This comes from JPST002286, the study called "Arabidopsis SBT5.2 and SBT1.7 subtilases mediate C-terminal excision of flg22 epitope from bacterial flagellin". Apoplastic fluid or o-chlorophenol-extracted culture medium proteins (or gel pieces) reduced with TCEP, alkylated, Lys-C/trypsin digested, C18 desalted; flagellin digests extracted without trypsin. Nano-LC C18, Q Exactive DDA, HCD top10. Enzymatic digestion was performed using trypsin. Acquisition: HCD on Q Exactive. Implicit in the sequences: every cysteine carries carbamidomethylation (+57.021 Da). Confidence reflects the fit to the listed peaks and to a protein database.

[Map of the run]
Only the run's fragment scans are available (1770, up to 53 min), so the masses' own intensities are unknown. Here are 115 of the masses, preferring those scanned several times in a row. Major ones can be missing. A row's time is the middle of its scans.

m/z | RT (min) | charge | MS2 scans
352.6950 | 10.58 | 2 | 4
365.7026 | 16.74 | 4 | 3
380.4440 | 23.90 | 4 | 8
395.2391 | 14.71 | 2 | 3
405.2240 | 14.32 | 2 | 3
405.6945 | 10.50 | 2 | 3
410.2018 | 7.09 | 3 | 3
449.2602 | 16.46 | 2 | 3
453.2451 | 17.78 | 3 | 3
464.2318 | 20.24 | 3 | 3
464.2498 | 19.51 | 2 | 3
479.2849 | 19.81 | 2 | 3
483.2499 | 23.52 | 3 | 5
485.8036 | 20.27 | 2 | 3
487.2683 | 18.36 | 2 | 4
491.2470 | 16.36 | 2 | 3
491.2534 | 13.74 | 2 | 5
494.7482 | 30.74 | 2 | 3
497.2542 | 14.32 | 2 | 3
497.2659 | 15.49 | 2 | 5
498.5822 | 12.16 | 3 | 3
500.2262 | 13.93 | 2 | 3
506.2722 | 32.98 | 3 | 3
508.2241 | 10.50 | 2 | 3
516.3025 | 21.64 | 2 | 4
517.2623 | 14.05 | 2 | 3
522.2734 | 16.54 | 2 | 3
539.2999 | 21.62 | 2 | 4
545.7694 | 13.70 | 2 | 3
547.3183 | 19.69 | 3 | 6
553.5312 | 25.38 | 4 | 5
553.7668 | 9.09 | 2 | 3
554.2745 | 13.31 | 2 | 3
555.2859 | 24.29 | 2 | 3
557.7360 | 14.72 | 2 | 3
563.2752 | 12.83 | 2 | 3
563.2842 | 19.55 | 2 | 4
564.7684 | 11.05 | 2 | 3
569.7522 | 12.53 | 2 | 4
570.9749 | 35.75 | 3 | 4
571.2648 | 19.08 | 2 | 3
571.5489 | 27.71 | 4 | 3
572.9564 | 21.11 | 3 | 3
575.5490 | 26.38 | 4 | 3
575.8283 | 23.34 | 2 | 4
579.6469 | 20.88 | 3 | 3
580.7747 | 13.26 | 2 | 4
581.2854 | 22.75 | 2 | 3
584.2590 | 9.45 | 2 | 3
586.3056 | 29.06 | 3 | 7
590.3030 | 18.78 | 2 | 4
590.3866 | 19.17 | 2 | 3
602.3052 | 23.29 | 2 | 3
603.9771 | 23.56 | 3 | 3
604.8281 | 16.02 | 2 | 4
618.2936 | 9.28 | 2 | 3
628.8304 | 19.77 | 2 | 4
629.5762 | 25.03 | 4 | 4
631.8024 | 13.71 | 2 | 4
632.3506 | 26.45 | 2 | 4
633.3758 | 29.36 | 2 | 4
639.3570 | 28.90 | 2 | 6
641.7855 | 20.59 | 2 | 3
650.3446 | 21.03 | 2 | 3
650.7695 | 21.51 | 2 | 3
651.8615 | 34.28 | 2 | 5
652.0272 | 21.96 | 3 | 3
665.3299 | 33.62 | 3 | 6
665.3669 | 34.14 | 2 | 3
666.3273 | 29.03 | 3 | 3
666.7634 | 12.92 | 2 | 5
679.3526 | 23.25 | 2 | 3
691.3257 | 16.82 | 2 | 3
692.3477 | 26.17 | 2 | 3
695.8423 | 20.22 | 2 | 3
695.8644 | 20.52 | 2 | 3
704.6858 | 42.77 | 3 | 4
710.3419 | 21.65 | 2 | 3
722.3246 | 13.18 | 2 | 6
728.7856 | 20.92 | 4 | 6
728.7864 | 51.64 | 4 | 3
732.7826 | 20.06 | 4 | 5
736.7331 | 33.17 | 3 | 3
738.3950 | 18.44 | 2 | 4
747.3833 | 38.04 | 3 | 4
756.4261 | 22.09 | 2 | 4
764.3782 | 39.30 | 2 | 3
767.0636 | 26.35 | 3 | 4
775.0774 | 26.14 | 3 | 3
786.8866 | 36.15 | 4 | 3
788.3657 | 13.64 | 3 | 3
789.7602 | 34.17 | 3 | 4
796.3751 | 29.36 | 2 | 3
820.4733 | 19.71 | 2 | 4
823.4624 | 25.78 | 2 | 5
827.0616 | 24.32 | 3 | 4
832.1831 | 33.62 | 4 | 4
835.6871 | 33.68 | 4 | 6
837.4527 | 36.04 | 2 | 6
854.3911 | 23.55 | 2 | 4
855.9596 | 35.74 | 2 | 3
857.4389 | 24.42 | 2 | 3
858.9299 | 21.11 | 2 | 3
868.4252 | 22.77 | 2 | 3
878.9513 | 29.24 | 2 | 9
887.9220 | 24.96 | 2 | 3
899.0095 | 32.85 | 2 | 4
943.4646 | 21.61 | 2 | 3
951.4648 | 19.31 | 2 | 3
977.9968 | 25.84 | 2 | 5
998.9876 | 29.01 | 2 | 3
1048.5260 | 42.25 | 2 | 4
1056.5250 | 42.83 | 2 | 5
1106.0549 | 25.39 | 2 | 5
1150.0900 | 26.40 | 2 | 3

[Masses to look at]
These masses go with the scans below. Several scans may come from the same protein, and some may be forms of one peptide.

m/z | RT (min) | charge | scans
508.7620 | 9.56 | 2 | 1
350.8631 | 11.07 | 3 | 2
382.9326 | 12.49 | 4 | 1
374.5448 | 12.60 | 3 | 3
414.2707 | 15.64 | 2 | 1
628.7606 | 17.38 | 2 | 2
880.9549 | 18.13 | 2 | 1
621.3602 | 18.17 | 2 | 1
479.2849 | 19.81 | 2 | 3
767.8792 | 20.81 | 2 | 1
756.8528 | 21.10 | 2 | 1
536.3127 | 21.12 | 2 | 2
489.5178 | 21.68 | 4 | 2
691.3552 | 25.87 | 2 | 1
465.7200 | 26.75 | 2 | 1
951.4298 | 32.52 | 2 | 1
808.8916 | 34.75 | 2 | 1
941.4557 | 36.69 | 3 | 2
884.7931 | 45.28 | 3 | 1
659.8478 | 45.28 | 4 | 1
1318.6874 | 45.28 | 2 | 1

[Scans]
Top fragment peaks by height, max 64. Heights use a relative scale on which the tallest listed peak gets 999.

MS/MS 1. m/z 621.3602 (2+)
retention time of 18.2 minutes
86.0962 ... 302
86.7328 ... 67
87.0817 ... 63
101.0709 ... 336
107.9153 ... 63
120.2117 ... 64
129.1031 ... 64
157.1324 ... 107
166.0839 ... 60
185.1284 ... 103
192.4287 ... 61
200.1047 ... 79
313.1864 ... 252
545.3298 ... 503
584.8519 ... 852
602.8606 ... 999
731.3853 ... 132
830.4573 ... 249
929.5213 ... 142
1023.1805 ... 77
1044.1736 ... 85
Fragment ions:
y5: 545.33
y7 +AD: 731.39
y8 +V: 830.46
y9 +V: 929.52
b2 +LA: 185.13
b3 +Q: 313.19
y1-H2O: 129.10
a2: 157.13
L/I immonium: 86.10
Q immonium: 101.07
Candidates, best first:
1. LAQVVADPSLTK (strong, 90%)
Protein: Protochlorophyllide reductase A, chloroplastic (PORA, Q42536, Arabidopsis thaliana)

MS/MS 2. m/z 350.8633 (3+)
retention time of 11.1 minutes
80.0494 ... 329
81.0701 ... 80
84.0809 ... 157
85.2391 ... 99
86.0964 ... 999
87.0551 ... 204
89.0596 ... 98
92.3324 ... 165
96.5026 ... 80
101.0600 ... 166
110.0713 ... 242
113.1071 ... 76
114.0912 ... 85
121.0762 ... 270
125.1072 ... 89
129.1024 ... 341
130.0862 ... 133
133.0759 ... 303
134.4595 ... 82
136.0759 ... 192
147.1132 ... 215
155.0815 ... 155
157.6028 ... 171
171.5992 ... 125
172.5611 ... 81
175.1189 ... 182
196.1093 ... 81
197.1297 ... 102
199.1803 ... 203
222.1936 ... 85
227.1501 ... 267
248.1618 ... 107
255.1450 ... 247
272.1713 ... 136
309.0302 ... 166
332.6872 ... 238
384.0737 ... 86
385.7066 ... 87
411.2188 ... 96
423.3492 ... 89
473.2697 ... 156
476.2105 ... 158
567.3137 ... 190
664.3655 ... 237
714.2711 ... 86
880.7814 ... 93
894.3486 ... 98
Fragment ions: nothing assigned
Candidates, best first: no reliable match

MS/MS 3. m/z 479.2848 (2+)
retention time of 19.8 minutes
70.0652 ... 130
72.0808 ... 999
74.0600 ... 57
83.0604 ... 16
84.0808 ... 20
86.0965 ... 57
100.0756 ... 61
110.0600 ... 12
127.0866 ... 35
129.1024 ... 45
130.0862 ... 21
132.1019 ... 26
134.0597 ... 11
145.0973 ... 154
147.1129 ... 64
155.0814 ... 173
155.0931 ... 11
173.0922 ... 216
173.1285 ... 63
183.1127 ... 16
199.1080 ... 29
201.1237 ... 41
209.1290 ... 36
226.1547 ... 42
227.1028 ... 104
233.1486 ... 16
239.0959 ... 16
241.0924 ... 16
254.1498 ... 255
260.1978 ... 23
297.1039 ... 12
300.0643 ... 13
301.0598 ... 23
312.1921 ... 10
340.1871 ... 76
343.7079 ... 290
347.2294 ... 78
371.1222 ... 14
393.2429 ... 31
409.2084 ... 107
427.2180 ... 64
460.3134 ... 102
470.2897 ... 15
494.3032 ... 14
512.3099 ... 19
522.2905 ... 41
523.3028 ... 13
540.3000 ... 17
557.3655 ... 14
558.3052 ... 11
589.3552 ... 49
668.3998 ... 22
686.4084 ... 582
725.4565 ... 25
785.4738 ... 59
Fragment ions:
y1 +K: 147.11
y2 +I: 260.20
y3 +S: 347.23
y4 +L: 460.31
y5 +E: 589.36
y6 +P: 686.41
y6 2+: 343.71
y7 +V: 785.47
y7 2+: 393.24
b2 +AT: 173.09
y1-H2O: 129.10
y1-NH3: 130.09
y6-H2O: 668.40
b2-H2O: 155.08
b3-H2O: 254.15
a2: 145.10
int(TV-CO): 173.13
int(TV-H2O): 183.11
int(PE-CO): 199.11
int(TV): 201.12
int(PE): 227.10
int(PEL): 340.19
int(TVPE): 427.22
int(PELSI): 540.30
P immonium: 70.07
V immonium: 72.08
T immonium: 74.06
K-NH3 immonium: 84.08
L/I immonium: 86.10
Candidates, best first:
1. ATVPELSIK (very strong, 99%)
Protein: Probable protein phosphatase 2C 68 (PP2C68, Q84JD5, Arabidopsis thaliana)

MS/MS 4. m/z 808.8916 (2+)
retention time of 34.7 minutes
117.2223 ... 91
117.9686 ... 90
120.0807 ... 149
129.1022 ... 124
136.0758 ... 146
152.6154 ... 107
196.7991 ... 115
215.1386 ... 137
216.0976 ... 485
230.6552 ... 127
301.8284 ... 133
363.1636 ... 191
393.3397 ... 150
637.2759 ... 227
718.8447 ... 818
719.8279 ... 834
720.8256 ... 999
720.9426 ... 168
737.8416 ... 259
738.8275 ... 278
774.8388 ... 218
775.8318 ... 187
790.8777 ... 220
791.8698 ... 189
Fragment ions:
y5: 637.28
b2 +SQ: 216.10
b3 +F: 363.16
y1-H2O: 129.10
F immonium: 120.08
Y immonium: 136.08
Candidates, best first:
1. SQFYLLDIGSCWK (moderate, 80%)
2. SQFYLIDIGSCWK (very weak, 10%)
Protein: DUF7705 domain-containing protein (At2g47010, A0A654F3W9, Arabidopsis thaliana)

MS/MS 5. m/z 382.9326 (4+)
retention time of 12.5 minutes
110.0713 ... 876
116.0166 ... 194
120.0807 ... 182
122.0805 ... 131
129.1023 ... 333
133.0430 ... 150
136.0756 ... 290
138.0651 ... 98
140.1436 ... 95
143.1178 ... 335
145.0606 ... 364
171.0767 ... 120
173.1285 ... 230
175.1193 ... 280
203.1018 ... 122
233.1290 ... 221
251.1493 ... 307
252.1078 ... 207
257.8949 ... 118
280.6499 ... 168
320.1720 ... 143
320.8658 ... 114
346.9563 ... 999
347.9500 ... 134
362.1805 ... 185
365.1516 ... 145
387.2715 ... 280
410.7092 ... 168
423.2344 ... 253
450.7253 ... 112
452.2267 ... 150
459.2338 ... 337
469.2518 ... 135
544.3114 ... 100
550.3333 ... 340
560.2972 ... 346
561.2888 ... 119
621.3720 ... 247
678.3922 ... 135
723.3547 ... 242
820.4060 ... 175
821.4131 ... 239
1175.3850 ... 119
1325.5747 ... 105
Fragment ions:
y1 +R: 175.12
y3 +TF: 423.23
y4 +H: 560.30
y4 2+: 280.65
y5 +Y: 723.35
y5 2+: 362.18
y6 +P: 820.41
y6 2+: 410.71
y7 2+ +P: 459.23
b4: 452.23
y7-NH3 2+: 450.73
b3-H2O: 320.17
a2: 173.13
int(LH): 251.15
int(HN): 252.11
H immonium: 110.07
F immonium: 120.08
C(cam) immonium: 133.04
Y immonium: 136.08
Candidates, best first:
1. SLHNCPPYHTFR (very strong, 99%)
Protein: DUF7705 domain-containing protein (At2g47010, A0A654F3W9, Arabidopsis thaliana)

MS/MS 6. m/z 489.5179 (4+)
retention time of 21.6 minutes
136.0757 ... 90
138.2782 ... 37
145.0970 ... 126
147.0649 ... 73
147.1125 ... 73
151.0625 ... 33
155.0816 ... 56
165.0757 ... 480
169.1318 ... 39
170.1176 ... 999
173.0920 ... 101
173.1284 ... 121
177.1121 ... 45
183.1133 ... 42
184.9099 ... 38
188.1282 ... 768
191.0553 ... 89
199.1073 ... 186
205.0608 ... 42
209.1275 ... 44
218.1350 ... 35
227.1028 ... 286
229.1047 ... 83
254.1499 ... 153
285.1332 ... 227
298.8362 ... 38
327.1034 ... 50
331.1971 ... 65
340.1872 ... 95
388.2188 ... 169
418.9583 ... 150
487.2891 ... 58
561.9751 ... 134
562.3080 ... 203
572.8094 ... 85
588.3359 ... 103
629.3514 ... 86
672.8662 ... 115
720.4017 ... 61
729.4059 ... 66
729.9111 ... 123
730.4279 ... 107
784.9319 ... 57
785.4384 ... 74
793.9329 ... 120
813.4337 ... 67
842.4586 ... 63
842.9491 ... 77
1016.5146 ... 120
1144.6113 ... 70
Relative to scan 3, this peptide measures about 997.49 Da heavier. Shared peaks include scan 3's b2 and y1. Moved by the same mass, divided by the ion's charge: scan 3's y6 2+ to 842.46 (y16 2+ here).
Fragment ions:
y1 +K: 147.11
y3 +PS: 331.20
y4 +G: 388.22
y5 +V: 487.29
y6 +T: 588.34
y10: 1016.51
y11 +K: 1144.61
y11 2+: 572.81
y12 2+ +I: 629.35
y13 2+ +S: 672.87
y14 2+ +L: 729.41
y15 2+ +E: 793.93
y16 2+ +P: 842.46
y16 3+: 561.98
b2 +AT: 173.09
y14-H2O 2+: 720.40
y15-H2O 2+: 784.93
b2-H2O: 155.08
b3-H2O: 254.15
a2: 145.10
int(PEL): 340.19
y16 3+ iso1: 562.31
y15-H2O 2+ iso1: 785.44
Candidates, best first:
1. ATVPELSIKGFSHTVGPSK (very strong, 99%)
Protein: Probable protein phosphatase 2C 68 (PP2C68, Q84JD5, Arabidopsis thaliana)

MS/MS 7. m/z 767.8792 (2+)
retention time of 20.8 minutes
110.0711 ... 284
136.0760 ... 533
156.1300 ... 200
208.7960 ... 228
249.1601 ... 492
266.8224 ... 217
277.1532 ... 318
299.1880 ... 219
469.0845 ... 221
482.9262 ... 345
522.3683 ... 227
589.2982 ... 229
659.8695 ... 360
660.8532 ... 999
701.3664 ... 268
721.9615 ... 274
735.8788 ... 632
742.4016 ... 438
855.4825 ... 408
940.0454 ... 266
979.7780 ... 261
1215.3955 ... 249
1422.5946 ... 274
Fragment ions:
y6: 742.40
b2 +YI: 277.15
a2: 249.16
Y immonium: 136.08
Candidates, best first:
1. YINSISDMGLFFK (weak, 55%)
Protein: Secreted RxLR effector protein 161-like (LOC142162954, A0AC58RU88, Nicotiana tabacum), if the peptide is right

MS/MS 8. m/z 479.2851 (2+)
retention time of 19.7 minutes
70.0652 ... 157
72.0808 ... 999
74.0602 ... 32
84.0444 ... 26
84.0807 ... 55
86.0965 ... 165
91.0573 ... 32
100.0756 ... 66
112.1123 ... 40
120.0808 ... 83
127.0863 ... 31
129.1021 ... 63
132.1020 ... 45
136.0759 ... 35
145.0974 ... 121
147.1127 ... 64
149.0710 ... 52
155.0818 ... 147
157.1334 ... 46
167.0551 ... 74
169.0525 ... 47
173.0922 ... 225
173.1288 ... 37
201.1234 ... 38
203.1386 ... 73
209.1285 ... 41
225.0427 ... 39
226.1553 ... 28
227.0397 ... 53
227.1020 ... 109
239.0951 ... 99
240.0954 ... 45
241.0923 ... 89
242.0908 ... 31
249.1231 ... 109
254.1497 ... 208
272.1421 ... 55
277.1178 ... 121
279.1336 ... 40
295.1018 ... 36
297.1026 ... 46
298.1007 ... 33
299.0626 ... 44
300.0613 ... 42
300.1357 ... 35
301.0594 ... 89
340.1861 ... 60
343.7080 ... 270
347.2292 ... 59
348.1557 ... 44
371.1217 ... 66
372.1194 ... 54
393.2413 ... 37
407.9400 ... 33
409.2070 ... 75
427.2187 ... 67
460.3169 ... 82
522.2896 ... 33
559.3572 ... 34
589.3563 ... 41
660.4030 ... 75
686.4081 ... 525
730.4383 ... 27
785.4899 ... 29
The same precursor as scan 3 and at about the same time. Shared peaks include that scan's b2, y1, y3, y4, y5, y6, y6 2+ and y7 2+.
Fragment ions:
y1 +K: 147.11
y3 +SI: 347.23
y4 +L: 460.32
y5 +E: 589.36
y6 +P: 686.41
y6 2+: 343.71
y7 2+ +V: 393.24
b2 +AT: 173.09
y1-H2O: 129.10
b2-H2O: 155.08
b3-H2O: 254.15
a2: 145.10
int(TV-CO): 173.13
int(TV): 201.12
int(PE): 227.10
int(PEL): 340.19
int(TVPE): 427.22
P immonium: 70.07
V immonium: 72.08
T immonium: 74.06
E-H2O immonium: 84.04
K-NH3 immonium: 84.08
L/I immonium: 86.10
Candidates, best first:
1. ATVPELSIK (very strong, 99%)
Protein: Probable protein phosphatase 2C 68 (PP2C68, Q84JD5, Arabidopsis thaliana)

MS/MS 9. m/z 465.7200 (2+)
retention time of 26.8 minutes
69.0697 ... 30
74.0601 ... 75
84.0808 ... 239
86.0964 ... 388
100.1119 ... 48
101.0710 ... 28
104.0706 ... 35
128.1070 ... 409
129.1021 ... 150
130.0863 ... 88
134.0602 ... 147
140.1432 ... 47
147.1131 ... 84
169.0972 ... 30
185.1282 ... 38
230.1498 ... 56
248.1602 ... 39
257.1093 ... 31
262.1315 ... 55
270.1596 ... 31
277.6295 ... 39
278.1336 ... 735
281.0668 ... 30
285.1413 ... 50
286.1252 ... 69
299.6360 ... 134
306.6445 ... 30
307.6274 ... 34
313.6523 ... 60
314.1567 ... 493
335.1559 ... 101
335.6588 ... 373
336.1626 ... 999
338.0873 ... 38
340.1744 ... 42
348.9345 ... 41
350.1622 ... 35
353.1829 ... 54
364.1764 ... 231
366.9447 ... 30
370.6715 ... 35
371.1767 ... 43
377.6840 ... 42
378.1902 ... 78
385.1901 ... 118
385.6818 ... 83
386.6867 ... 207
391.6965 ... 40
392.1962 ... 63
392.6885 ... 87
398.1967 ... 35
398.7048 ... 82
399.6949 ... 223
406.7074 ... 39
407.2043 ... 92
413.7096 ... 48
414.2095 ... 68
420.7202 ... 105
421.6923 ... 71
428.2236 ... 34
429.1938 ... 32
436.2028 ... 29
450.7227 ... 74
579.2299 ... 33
Fragment ions: nothing assigned
Candidates, best first: none found

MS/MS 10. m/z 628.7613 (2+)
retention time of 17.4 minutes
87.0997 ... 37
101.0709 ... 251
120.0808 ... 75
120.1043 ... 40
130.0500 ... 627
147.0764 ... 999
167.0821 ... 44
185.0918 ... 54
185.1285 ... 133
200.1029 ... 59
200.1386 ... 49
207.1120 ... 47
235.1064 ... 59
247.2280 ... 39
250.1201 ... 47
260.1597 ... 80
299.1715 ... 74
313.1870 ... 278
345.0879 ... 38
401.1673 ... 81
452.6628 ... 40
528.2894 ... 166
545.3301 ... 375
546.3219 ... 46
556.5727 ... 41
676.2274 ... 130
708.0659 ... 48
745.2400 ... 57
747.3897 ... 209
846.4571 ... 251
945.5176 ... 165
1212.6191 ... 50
Fragment ions:
y1 +Q: 147.08
y2 +I: 260.16
b2 +FS: 235.11
y1-NH3: 130.05
a2: 207.11
int(SP-H2O): 167.08
int(SP): 185.09
int(PSTD): 401.17
int(PSTDCD): 676.23
Q immonium: 101.07
F immonium: 120.08
Candidates, best first:
1. FSPSTDCDSIQ (moderate, 65%)
Protein: Non-specific lipid-transfer protein 6 (LTP6, Q9LDB4, Arabidopsis thaliana), if the peptide is right
Another precursor seems to contribute: LAQVVSDPSLTK/2 at m/z 629.35, with b2 185.13, b3 313.19, y5 545.33, y7 747.39, y8 846.46

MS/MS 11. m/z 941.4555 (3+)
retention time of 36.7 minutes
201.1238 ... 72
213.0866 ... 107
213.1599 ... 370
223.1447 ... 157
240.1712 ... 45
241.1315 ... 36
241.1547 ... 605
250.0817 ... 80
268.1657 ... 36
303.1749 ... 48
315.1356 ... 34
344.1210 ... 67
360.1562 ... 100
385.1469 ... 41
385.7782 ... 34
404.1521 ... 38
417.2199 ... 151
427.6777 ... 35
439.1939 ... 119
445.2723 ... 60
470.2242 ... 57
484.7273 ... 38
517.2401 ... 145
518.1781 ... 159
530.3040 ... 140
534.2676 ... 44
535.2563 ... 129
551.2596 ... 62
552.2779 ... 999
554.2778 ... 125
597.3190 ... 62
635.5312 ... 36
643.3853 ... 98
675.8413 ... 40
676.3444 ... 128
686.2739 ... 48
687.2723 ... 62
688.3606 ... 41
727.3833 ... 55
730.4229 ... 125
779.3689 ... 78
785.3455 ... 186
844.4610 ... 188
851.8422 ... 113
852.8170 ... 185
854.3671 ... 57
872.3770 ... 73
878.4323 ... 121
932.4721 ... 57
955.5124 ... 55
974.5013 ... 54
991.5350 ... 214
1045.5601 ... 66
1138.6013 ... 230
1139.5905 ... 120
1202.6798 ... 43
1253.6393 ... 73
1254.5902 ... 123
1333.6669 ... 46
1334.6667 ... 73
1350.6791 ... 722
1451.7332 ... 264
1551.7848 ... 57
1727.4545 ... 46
Fragment ions:
y2 +QR: 303.17
y3 +N: 417.22
y4 +L: 530.30
y5 +I: 643.39
y6 +S: 730.42
y7 +N: 844.46
y8 +F: 991.54
y9 +F: 1138.60
y10 +D: 1253.64
y11 +P: 1350.68
y11 2+: 675.84
y12 +T: 1451.73
b7: 518.18
b9 +PA: 686.27
b10 +V: 785.35
b11 +S: 872.38
y8-NH3: 974.50
y11-NH3: 1333.67
b6-H2O: 385.15
b11-H2O: 854.37
int(PAV): 268.17
int(PDF): 360.16
y11-NH3 iso1: 1334.67
Candidates, best first:
1. SSGGGGDPAVSLEGTVTPDFFNSILNQR (very strong, 99%)
Protein: Endochitinase CHI (CHI, O24603, Arabidopsis thaliana)

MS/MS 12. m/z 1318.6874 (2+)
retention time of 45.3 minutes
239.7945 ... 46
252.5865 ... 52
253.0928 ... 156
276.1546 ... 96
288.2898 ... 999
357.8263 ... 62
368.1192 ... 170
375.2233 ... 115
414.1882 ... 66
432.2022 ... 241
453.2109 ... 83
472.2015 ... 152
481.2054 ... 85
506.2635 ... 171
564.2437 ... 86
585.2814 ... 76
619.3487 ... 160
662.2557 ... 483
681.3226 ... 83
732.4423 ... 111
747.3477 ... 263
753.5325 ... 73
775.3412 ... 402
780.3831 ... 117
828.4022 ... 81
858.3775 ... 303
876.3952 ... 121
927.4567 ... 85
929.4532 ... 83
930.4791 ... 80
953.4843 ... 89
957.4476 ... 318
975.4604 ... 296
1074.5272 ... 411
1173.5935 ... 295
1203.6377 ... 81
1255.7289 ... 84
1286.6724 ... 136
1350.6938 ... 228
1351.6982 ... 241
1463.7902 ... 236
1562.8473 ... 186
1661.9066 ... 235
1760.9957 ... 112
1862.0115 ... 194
Fragment ions:
y2 +EK: 276.15
y3 +V: 375.22
y4 +M: 506.26
y5 +L: 619.35
y6 +L: 732.44
y10: 1203.64
y11 +F: 1350.69
y12 +I: 1463.79
y13 +V: 1562.85
y14 +V: 1661.91
y15 +V: 1761.00
y16 +T: 1862.01
b3 +FFH: 432.20
b5 +DD: 662.26
b6 +I: 775.34
b7 +T: 876.40
b8 +V: 975.46
b9 +V: 1074.53
b10 +V: 1173.59
b11 +I: 1286.67
b3-H2O: 414.19
b7-H2O: 858.38
b8-H2O: 957.45
a6: 747.35
int(HD): 253.09
int(HDD): 368.12
int(IDNE): 472.20
int(HDDI): 481.21
y11 iso1: 1351.70
Candidates, best first:
1. FFHDDITVVVIFIDNELLMVEK (very strong, 99%)
Protein: Probable protein phosphatase 2C 68 (PP2C68, Q84JD5, Arabidopsis thaliana)

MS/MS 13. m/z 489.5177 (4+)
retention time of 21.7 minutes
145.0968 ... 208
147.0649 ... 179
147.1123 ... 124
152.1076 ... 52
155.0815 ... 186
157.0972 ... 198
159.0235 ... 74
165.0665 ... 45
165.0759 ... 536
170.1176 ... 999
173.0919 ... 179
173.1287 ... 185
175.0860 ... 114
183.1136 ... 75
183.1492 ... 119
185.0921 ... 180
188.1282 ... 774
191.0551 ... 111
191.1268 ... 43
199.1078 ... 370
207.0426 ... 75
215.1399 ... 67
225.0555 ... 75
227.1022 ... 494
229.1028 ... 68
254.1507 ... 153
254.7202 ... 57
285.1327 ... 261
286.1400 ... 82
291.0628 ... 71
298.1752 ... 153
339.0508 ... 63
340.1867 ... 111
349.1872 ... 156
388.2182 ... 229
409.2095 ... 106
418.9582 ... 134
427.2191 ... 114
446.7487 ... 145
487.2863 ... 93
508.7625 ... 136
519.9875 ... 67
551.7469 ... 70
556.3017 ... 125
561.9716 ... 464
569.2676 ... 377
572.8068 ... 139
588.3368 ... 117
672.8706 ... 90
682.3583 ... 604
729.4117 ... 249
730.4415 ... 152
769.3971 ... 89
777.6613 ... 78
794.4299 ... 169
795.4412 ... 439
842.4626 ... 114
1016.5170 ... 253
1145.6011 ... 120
The same precursor as scan 6 and at about the same time. Recurring here: scan 6's y5, y6, y10, y11 2+, y13 2+, y14 2+, y16 2+ and y16 3+.
Fragment ions:
y1 +K: 147.11
y4 +GPS: 388.22
y5 +V: 487.29
y6 +T: 588.34
y10: 1016.52
y10 2+: 508.76
y11 2+ +K: 572.81
y13 2+ +SI: 672.87
y14 2+ +L: 729.41
y16 2+ +PE: 842.46
y16 3+: 561.97
b2 +AT: 173.09
y3-H2O 2+: 157.10
y8-H2O: 794.43
b2-H2O: 155.08
b3-H2O: 254.15
a2: 145.10
int(TVP): 298.18
int(PEL): 340.19
int(TVPE): 427.22
Candidates, best first:
1. ATVPELSIKGFSHTVGPSK (very strong, 99%)
Protein: Probable protein phosphatase 2C 68 (PP2C68, Q84JD5, Arabidopsis thaliana)

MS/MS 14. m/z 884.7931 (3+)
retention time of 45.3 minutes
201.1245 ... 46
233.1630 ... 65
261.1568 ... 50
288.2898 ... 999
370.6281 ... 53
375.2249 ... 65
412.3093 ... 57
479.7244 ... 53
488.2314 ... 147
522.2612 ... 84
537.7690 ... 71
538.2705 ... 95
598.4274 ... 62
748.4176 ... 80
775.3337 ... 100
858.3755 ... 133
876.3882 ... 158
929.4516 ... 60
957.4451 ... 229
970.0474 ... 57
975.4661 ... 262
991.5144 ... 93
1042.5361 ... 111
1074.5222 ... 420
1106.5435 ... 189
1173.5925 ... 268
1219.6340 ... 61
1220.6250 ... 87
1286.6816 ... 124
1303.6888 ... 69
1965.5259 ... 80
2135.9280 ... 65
Compared with scan 12, the neutral mass is about 16.00 Da heavier. The peaks in common include that scan's b6, b7, b8, b9, b10, b11 and y3. Shifted by that mass: that scan's y4 to 522.26, y10 to 1219.63.
Fragment ions:
y3 +VEK: 375.22
y4 +M[+15.9949]: 522.26
y6 +LL: 748.42
y8 +NE: 991.51
y9 +D: 1106.54
y10 +I: 1219.63
b6: 775.33
b7 +T: 876.39
b8 +V: 975.47
b8 2+: 488.23
b9 +V: 1074.52
b9 2+: 537.77
b10 +V: 1173.59
b11 +I: 1286.68
b7-H2O: 858.38
b8-H2O: 957.45
int(TV): 201.12
b9 2+ iso1: 538.27
Candidates, best first:
1. FFHDDITVVVIFIDNELLM[+15.9949]VEK (very strong, 99%)
Protein: Probable protein phosphatase 2C 68 (PP2C68, Q84JD5, Arabidopsis thaliana)

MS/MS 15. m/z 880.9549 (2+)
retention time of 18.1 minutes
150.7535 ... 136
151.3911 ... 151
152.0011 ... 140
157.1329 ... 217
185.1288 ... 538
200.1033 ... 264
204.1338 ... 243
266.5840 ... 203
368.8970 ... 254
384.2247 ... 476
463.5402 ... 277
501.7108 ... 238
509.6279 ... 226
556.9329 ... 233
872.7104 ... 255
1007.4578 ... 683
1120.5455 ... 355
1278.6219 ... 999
Fragment ions: nothing assigned
Candidates, best first: not identified

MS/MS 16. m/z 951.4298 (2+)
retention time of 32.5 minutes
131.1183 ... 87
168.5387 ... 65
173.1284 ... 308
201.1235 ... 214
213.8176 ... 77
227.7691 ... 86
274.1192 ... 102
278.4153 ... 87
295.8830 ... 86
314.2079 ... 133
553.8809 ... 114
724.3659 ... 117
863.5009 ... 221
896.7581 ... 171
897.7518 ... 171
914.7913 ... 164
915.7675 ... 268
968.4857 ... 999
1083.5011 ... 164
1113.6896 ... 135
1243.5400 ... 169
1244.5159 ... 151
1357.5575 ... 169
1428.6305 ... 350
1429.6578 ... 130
Fragment ions:
y6: 724.37
y8 +PF: 968.49
y9 +D: 1083.50
y10 +C: 1243.54
y12 +AN: 1428.63
b2 +SI: 201.12
b3 +L: 314.21
a2: 173.13
Candidates, best first:
1. SILCANCDPFSSDLFR (very strong, 99%)
Protein: HIPL1 protein (HIPL1, Q9SSG3, Arabidopsis thaliana)

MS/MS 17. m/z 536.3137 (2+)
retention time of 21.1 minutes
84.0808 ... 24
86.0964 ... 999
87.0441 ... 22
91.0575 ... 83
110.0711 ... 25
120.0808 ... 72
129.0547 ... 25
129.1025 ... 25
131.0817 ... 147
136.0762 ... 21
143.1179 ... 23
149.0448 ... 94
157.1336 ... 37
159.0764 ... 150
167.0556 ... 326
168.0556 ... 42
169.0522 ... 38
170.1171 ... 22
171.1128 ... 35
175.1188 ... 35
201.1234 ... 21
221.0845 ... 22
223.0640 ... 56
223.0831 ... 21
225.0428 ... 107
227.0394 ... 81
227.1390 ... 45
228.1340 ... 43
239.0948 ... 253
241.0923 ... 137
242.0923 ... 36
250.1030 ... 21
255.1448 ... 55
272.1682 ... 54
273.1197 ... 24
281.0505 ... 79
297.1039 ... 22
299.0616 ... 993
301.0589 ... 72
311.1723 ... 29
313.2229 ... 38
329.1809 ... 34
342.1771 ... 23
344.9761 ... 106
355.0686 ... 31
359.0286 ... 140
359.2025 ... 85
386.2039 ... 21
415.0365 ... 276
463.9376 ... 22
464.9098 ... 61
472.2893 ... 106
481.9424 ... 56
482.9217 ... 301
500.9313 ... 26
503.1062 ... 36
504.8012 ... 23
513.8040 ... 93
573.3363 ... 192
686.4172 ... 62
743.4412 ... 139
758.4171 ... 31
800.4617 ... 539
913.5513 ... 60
Fragment ions:
y1 +R: 175.12
y2 +P: 272.17
y3 +S: 359.20
y4 +L: 472.29
y5 +T: 573.34
y6 +L: 686.42
y7 +G: 743.44
y9 +IG: 913.55
b2 +SA: 159.08
b4 +IG: 329.18
b5 +G: 386.20
b9: 800.46
y2-NH3: 255.14
y3-NH3: 342.18
b4-H2O: 311.17
a2: 131.08
int(IGG): 228.13
L/I immonium: 86.10
Candidates, best first:
1. SAIGGLTLSPR (very strong, 99%)
Protein: Non-specific lipid-transfer protein 6 (LTP6, Q9LDB4, Arabidopsis thaliana)

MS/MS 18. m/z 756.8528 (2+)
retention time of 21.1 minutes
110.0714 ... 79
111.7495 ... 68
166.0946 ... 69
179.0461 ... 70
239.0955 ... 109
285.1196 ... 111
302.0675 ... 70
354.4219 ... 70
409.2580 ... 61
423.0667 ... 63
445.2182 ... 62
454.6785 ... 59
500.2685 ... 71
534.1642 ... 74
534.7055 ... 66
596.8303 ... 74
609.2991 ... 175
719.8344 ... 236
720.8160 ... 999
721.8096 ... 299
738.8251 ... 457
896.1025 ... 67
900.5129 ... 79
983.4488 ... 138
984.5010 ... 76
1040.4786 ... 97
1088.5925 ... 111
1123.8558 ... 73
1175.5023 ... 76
Fragment ions:
y8: 984.50
b10: 1175.50
H immonium: 110.07
Candidates, best first:
1. HMM[+15.9949]LLADVM[+15.9949]TYR (very weak, 15%)
2. HM[+15.9949]M[+15.9949]LLADVMTYR (very weak, 15%)
3. HM[+15.9949]MLLADVM[+15.9949]TYR (very weak, 5%)
Protein: DNA-directed RNA polymerase III subunit 1 (NRPC1, F4JXF9, Arabidopsis thaliana), if the peptide is right

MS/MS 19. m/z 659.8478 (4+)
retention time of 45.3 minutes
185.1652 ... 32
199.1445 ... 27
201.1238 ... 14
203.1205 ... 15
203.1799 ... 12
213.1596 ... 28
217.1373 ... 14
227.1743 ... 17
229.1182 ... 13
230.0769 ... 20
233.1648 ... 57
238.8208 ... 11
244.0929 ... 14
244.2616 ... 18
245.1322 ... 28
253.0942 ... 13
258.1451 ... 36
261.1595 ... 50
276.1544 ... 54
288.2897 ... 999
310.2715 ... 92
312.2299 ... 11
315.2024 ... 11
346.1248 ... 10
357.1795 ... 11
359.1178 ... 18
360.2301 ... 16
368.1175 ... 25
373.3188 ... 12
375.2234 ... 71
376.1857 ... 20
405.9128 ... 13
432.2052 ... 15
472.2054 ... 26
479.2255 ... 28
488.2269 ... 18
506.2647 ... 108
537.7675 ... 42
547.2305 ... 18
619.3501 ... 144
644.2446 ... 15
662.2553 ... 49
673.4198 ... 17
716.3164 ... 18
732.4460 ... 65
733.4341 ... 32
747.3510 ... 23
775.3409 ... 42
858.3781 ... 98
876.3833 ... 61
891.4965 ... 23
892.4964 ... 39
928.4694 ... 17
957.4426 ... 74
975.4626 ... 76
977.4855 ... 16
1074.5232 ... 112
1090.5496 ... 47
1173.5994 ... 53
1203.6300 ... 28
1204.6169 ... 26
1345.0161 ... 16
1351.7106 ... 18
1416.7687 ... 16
Same neutral mass as scan 12, at another charge and at about the same time. Shared peaks include that scan's b9, b10, y2, y3, y4, y5, y6 and y10.
Fragment ions:
y2 +EK: 276.15
y3 +V: 375.22
y4 +M: 506.26
y5 +L: 619.35
y6 +L: 732.45
y9 +DNE: 1090.55
y10 +I: 1203.63
b3 +FFH: 432.21
b4 +D: 547.23
b5 +D: 662.26
b6 +I: 775.34
b7 +T: 876.38
b8 +V: 975.46
b8 2+: 488.23
b9 +V: 1074.52
b9 2+: 537.77
b10 +V: 1173.60
y2-H2O: 258.15
b5-H2O: 644.24
b7-H2O: 858.38
b8-H2O: 957.44
b8-H2O 2+: 479.23
a6: 747.35
int(VVI): 312.23
int(NEL): 357.18
int(DNE): 359.12
int(VIF): 360.23
int(HDD): 368.12
int(FID): 376.19
int(IDNE): 472.21
Candidates, best first:
1. FFHDDITVVVIFIDNELLMVEK (very strong, 99%)
Protein: Probable protein phosphatase 2C 68 (PP2C68, Q84JD5, Arabidopsis thaliana)

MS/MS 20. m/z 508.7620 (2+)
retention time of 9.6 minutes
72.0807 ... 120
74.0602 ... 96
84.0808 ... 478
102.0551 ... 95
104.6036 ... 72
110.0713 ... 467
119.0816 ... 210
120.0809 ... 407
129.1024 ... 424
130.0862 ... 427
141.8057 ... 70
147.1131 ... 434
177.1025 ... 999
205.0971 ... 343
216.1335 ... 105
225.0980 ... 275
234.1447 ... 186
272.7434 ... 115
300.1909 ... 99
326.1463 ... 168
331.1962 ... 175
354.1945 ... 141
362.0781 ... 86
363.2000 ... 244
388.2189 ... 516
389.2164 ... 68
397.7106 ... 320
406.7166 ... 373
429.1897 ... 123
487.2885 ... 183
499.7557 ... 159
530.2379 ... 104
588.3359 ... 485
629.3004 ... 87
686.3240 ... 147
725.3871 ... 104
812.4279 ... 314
Compared with scan 13, the neutral mass is about 938.53 Da lighter. Shared peaks include that scan's y1, y4, y5 and y6.
Fragment ions:
y1 +K: 147.11
y2 +S: 234.14
y3 +P: 331.20
y4 +G: 388.22
y5 +V: 487.29
y6 +T: 588.34
y7 +H: 725.39
y7 2+: 363.20
y8 +S: 812.43
y8 2+: 406.72
b2 +GF: 205.10
b4 +SH: 429.19
b5 +T: 530.24
b6 +V: 629.30
b7 +G: 686.32
y1-H2O: 129.10
y1-NH3: 130.09
y2-H2O: 216.13
y7-H2O 2+: 354.19
y8-H2O 2+: 397.71
a2: 177.10
p-H2O 2+: 499.76
int(SH): 225.10
int(SHT): 326.15
V immonium: 72.08
T immonium: 74.06
K-NH3 immonium: 84.08
H immonium: 110.07
F immonium: 120.08
Candidates, best first:
1. GFSHTVGPSK (very strong, 99%)
Protein: Probable protein phosphatase 2C 68 (PP2C68, Q84JD5, Arabidopsis thaliana)

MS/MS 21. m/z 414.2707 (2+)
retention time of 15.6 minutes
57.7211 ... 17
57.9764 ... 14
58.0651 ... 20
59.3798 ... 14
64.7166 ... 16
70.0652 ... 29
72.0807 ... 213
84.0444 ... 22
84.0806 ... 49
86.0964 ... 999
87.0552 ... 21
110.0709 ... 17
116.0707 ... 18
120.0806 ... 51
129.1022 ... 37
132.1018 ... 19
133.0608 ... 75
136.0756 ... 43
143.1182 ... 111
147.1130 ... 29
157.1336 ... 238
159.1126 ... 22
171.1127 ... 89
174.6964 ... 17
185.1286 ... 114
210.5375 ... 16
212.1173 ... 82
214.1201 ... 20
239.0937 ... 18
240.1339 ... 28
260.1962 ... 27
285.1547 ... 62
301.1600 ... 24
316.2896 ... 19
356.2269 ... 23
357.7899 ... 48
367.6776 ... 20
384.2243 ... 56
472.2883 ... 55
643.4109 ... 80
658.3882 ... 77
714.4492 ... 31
Fragment ions: nothing assigned
Candidates, best first: no confident match

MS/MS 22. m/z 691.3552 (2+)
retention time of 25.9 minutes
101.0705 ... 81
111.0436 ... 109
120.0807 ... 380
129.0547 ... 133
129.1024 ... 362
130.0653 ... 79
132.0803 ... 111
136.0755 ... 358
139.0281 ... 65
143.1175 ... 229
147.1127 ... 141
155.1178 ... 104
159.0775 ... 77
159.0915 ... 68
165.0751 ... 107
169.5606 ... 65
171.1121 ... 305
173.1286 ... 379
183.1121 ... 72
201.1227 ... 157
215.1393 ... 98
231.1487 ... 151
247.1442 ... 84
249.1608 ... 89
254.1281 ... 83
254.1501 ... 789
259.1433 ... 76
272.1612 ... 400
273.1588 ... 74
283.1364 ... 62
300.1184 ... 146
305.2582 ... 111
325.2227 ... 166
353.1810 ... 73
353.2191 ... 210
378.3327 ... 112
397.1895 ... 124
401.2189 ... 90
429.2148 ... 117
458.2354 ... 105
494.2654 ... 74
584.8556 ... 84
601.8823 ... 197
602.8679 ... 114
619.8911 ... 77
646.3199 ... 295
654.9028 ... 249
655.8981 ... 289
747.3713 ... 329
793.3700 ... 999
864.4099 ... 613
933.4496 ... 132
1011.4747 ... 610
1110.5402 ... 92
Fragment ions:
y1 +K: 147.11
y4 +EAF: 494.27
y7 +PSD: 793.37
y7 2+: 397.19
y8 +A: 864.41
y9 +F: 1011.47
y10 +V: 1110.54
b2 +GL: 171.11
b3 +T: 272.16
y1-H2O: 129.10
b3-H2O: 254.15
b4-H2O: 353.22
a2: 143.12
int(TV-CO): 173.13
int(TV-H2O): 183.11
int(TV): 201.12
int(LT): 215.14
int(VF): 247.14
int(PSD): 300.12
F immonium: 120.08
Candidates, best first:
1. GLTVFAPSDEAFK (very strong, 99%)
Protein: Fasciclin-like arabinogalactan protein 8 (FLA8, O22126, Arabidopsis thaliana) (or a close relative)

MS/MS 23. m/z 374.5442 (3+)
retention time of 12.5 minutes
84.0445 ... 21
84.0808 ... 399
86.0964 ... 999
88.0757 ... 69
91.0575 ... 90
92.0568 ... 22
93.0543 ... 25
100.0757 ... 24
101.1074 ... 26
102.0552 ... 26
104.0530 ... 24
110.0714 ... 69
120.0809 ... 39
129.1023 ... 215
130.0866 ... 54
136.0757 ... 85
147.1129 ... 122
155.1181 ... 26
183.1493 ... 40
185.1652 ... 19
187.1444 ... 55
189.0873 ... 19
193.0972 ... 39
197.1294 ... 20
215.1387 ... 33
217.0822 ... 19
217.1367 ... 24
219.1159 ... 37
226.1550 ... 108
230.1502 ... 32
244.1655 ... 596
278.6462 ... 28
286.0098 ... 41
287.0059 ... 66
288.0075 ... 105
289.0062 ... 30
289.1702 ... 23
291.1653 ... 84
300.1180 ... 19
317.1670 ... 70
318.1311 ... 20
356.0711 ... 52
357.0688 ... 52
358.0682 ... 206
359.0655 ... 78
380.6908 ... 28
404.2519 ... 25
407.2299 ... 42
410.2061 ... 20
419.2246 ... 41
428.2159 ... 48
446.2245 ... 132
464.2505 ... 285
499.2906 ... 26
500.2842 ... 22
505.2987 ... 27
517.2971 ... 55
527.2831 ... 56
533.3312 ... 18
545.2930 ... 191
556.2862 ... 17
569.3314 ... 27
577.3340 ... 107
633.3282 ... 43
Fragment ions:
y1 +K: 147.11
y2 +P: 244.17
y3 +Y: 407.23
y4 +G: 464.25
y5 +I: 577.33
y5 2+: 289.17
b2 +KT: 230.15
b4 +SE: 446.22
b5 +V: 545.29
y1-H2O: 129.10
y1-NH3: 130.09
y2-H2O: 226.16
b4-H2O: 428.22
b5-H2O: 527.28
a1: 101.11
a5: 517.30
int(TS): 189.09
int(SE): 217.08
int(TSE-H2O): 300.12
int(TSE): 318.13
E-H2O immonium: 84.04
K-NH3 immonium: 84.08
L/I immonium: 86.10
E immonium: 102.06
Y immonium: 136.08
Candidates, best first:
1. KTSEVIGYPK (very strong, 99%)
Protein: Jacalin-related lectin 10 (JAL10, Q8GWI7, Arabidopsis thaliana) (or a close relative)

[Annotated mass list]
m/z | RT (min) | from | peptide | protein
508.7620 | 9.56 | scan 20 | GFSHTVGPSK | PP2C68
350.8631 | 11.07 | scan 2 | unknown | -
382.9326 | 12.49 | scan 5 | SLHNCPPYHTFR | DUF7705 domain-containing protein (A0A654F3W9)
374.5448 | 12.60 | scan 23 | KTSEVIGYPK | JAL10 (or a close relative)
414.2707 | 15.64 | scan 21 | unknown | -
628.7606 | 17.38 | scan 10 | FSPSTDCDSIQ (uncertain) | LTP6, if the peptide is right
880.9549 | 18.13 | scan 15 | unknown | -
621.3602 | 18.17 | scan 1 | LAQVVADPSLTK | PORA
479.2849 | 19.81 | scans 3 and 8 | ATVPELSIK | PP2C68
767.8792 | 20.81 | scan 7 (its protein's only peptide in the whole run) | YINSISDMGLFFK (uncertain) | Secreted RxLR effector protein 161-like (A0AC58RU88), if the peptide is right (rests on one peptide)
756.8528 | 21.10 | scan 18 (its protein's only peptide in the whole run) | HMM[+15.9949]LLADVM[+15.9949]TYR (only a guess) | NRPC1, if the peptide is right (rests on one peptide)
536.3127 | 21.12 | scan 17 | SAIGGLTLSPR | LTP6
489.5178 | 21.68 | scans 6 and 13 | ATVPELSIKGFSHTVGPSK | PP2C68
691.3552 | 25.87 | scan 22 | GLTVFAPSDEAFK | FLA8 (or a close relative)
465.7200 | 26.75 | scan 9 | unknown | -
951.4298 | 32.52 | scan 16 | SILCANCDPFSSDLFR | HIPL1
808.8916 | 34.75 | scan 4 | SQFYLLDIGSCWK (I or L uncertain) | DUF7705 domain-containing protein (A0A654F3W9)
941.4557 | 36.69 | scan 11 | SSGGGGDPAVSLEGTVTPDFFNSILNQR | CHI
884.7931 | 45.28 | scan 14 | FFHDDITVVVIFIDNELLM[+15.9949]VEK | PP2C68
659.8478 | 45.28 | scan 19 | FFHDDITVVVIFIDNELLMVEK | PP2C68
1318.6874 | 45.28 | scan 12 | FFHDDITVVVIFIDNELLMVEK | PP2C68

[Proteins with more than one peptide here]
- Scans 3, 6, 8, 12, 13, 14, 19 and 20: 4 peptides of Probable protein phosphatase 2C 68 (PP2C68, Q84JD5, Arabidopsis thaliana). These scans cover residues 347-387 of its 393 residues.
- Scans 4 and 5: 2 peptides of DUF7705 domain-containing protein (At2g47010, A0A654F3W9, Arabidopsis thaliana). These scans cover residues 304-316 and 350-361 of its 493 residues.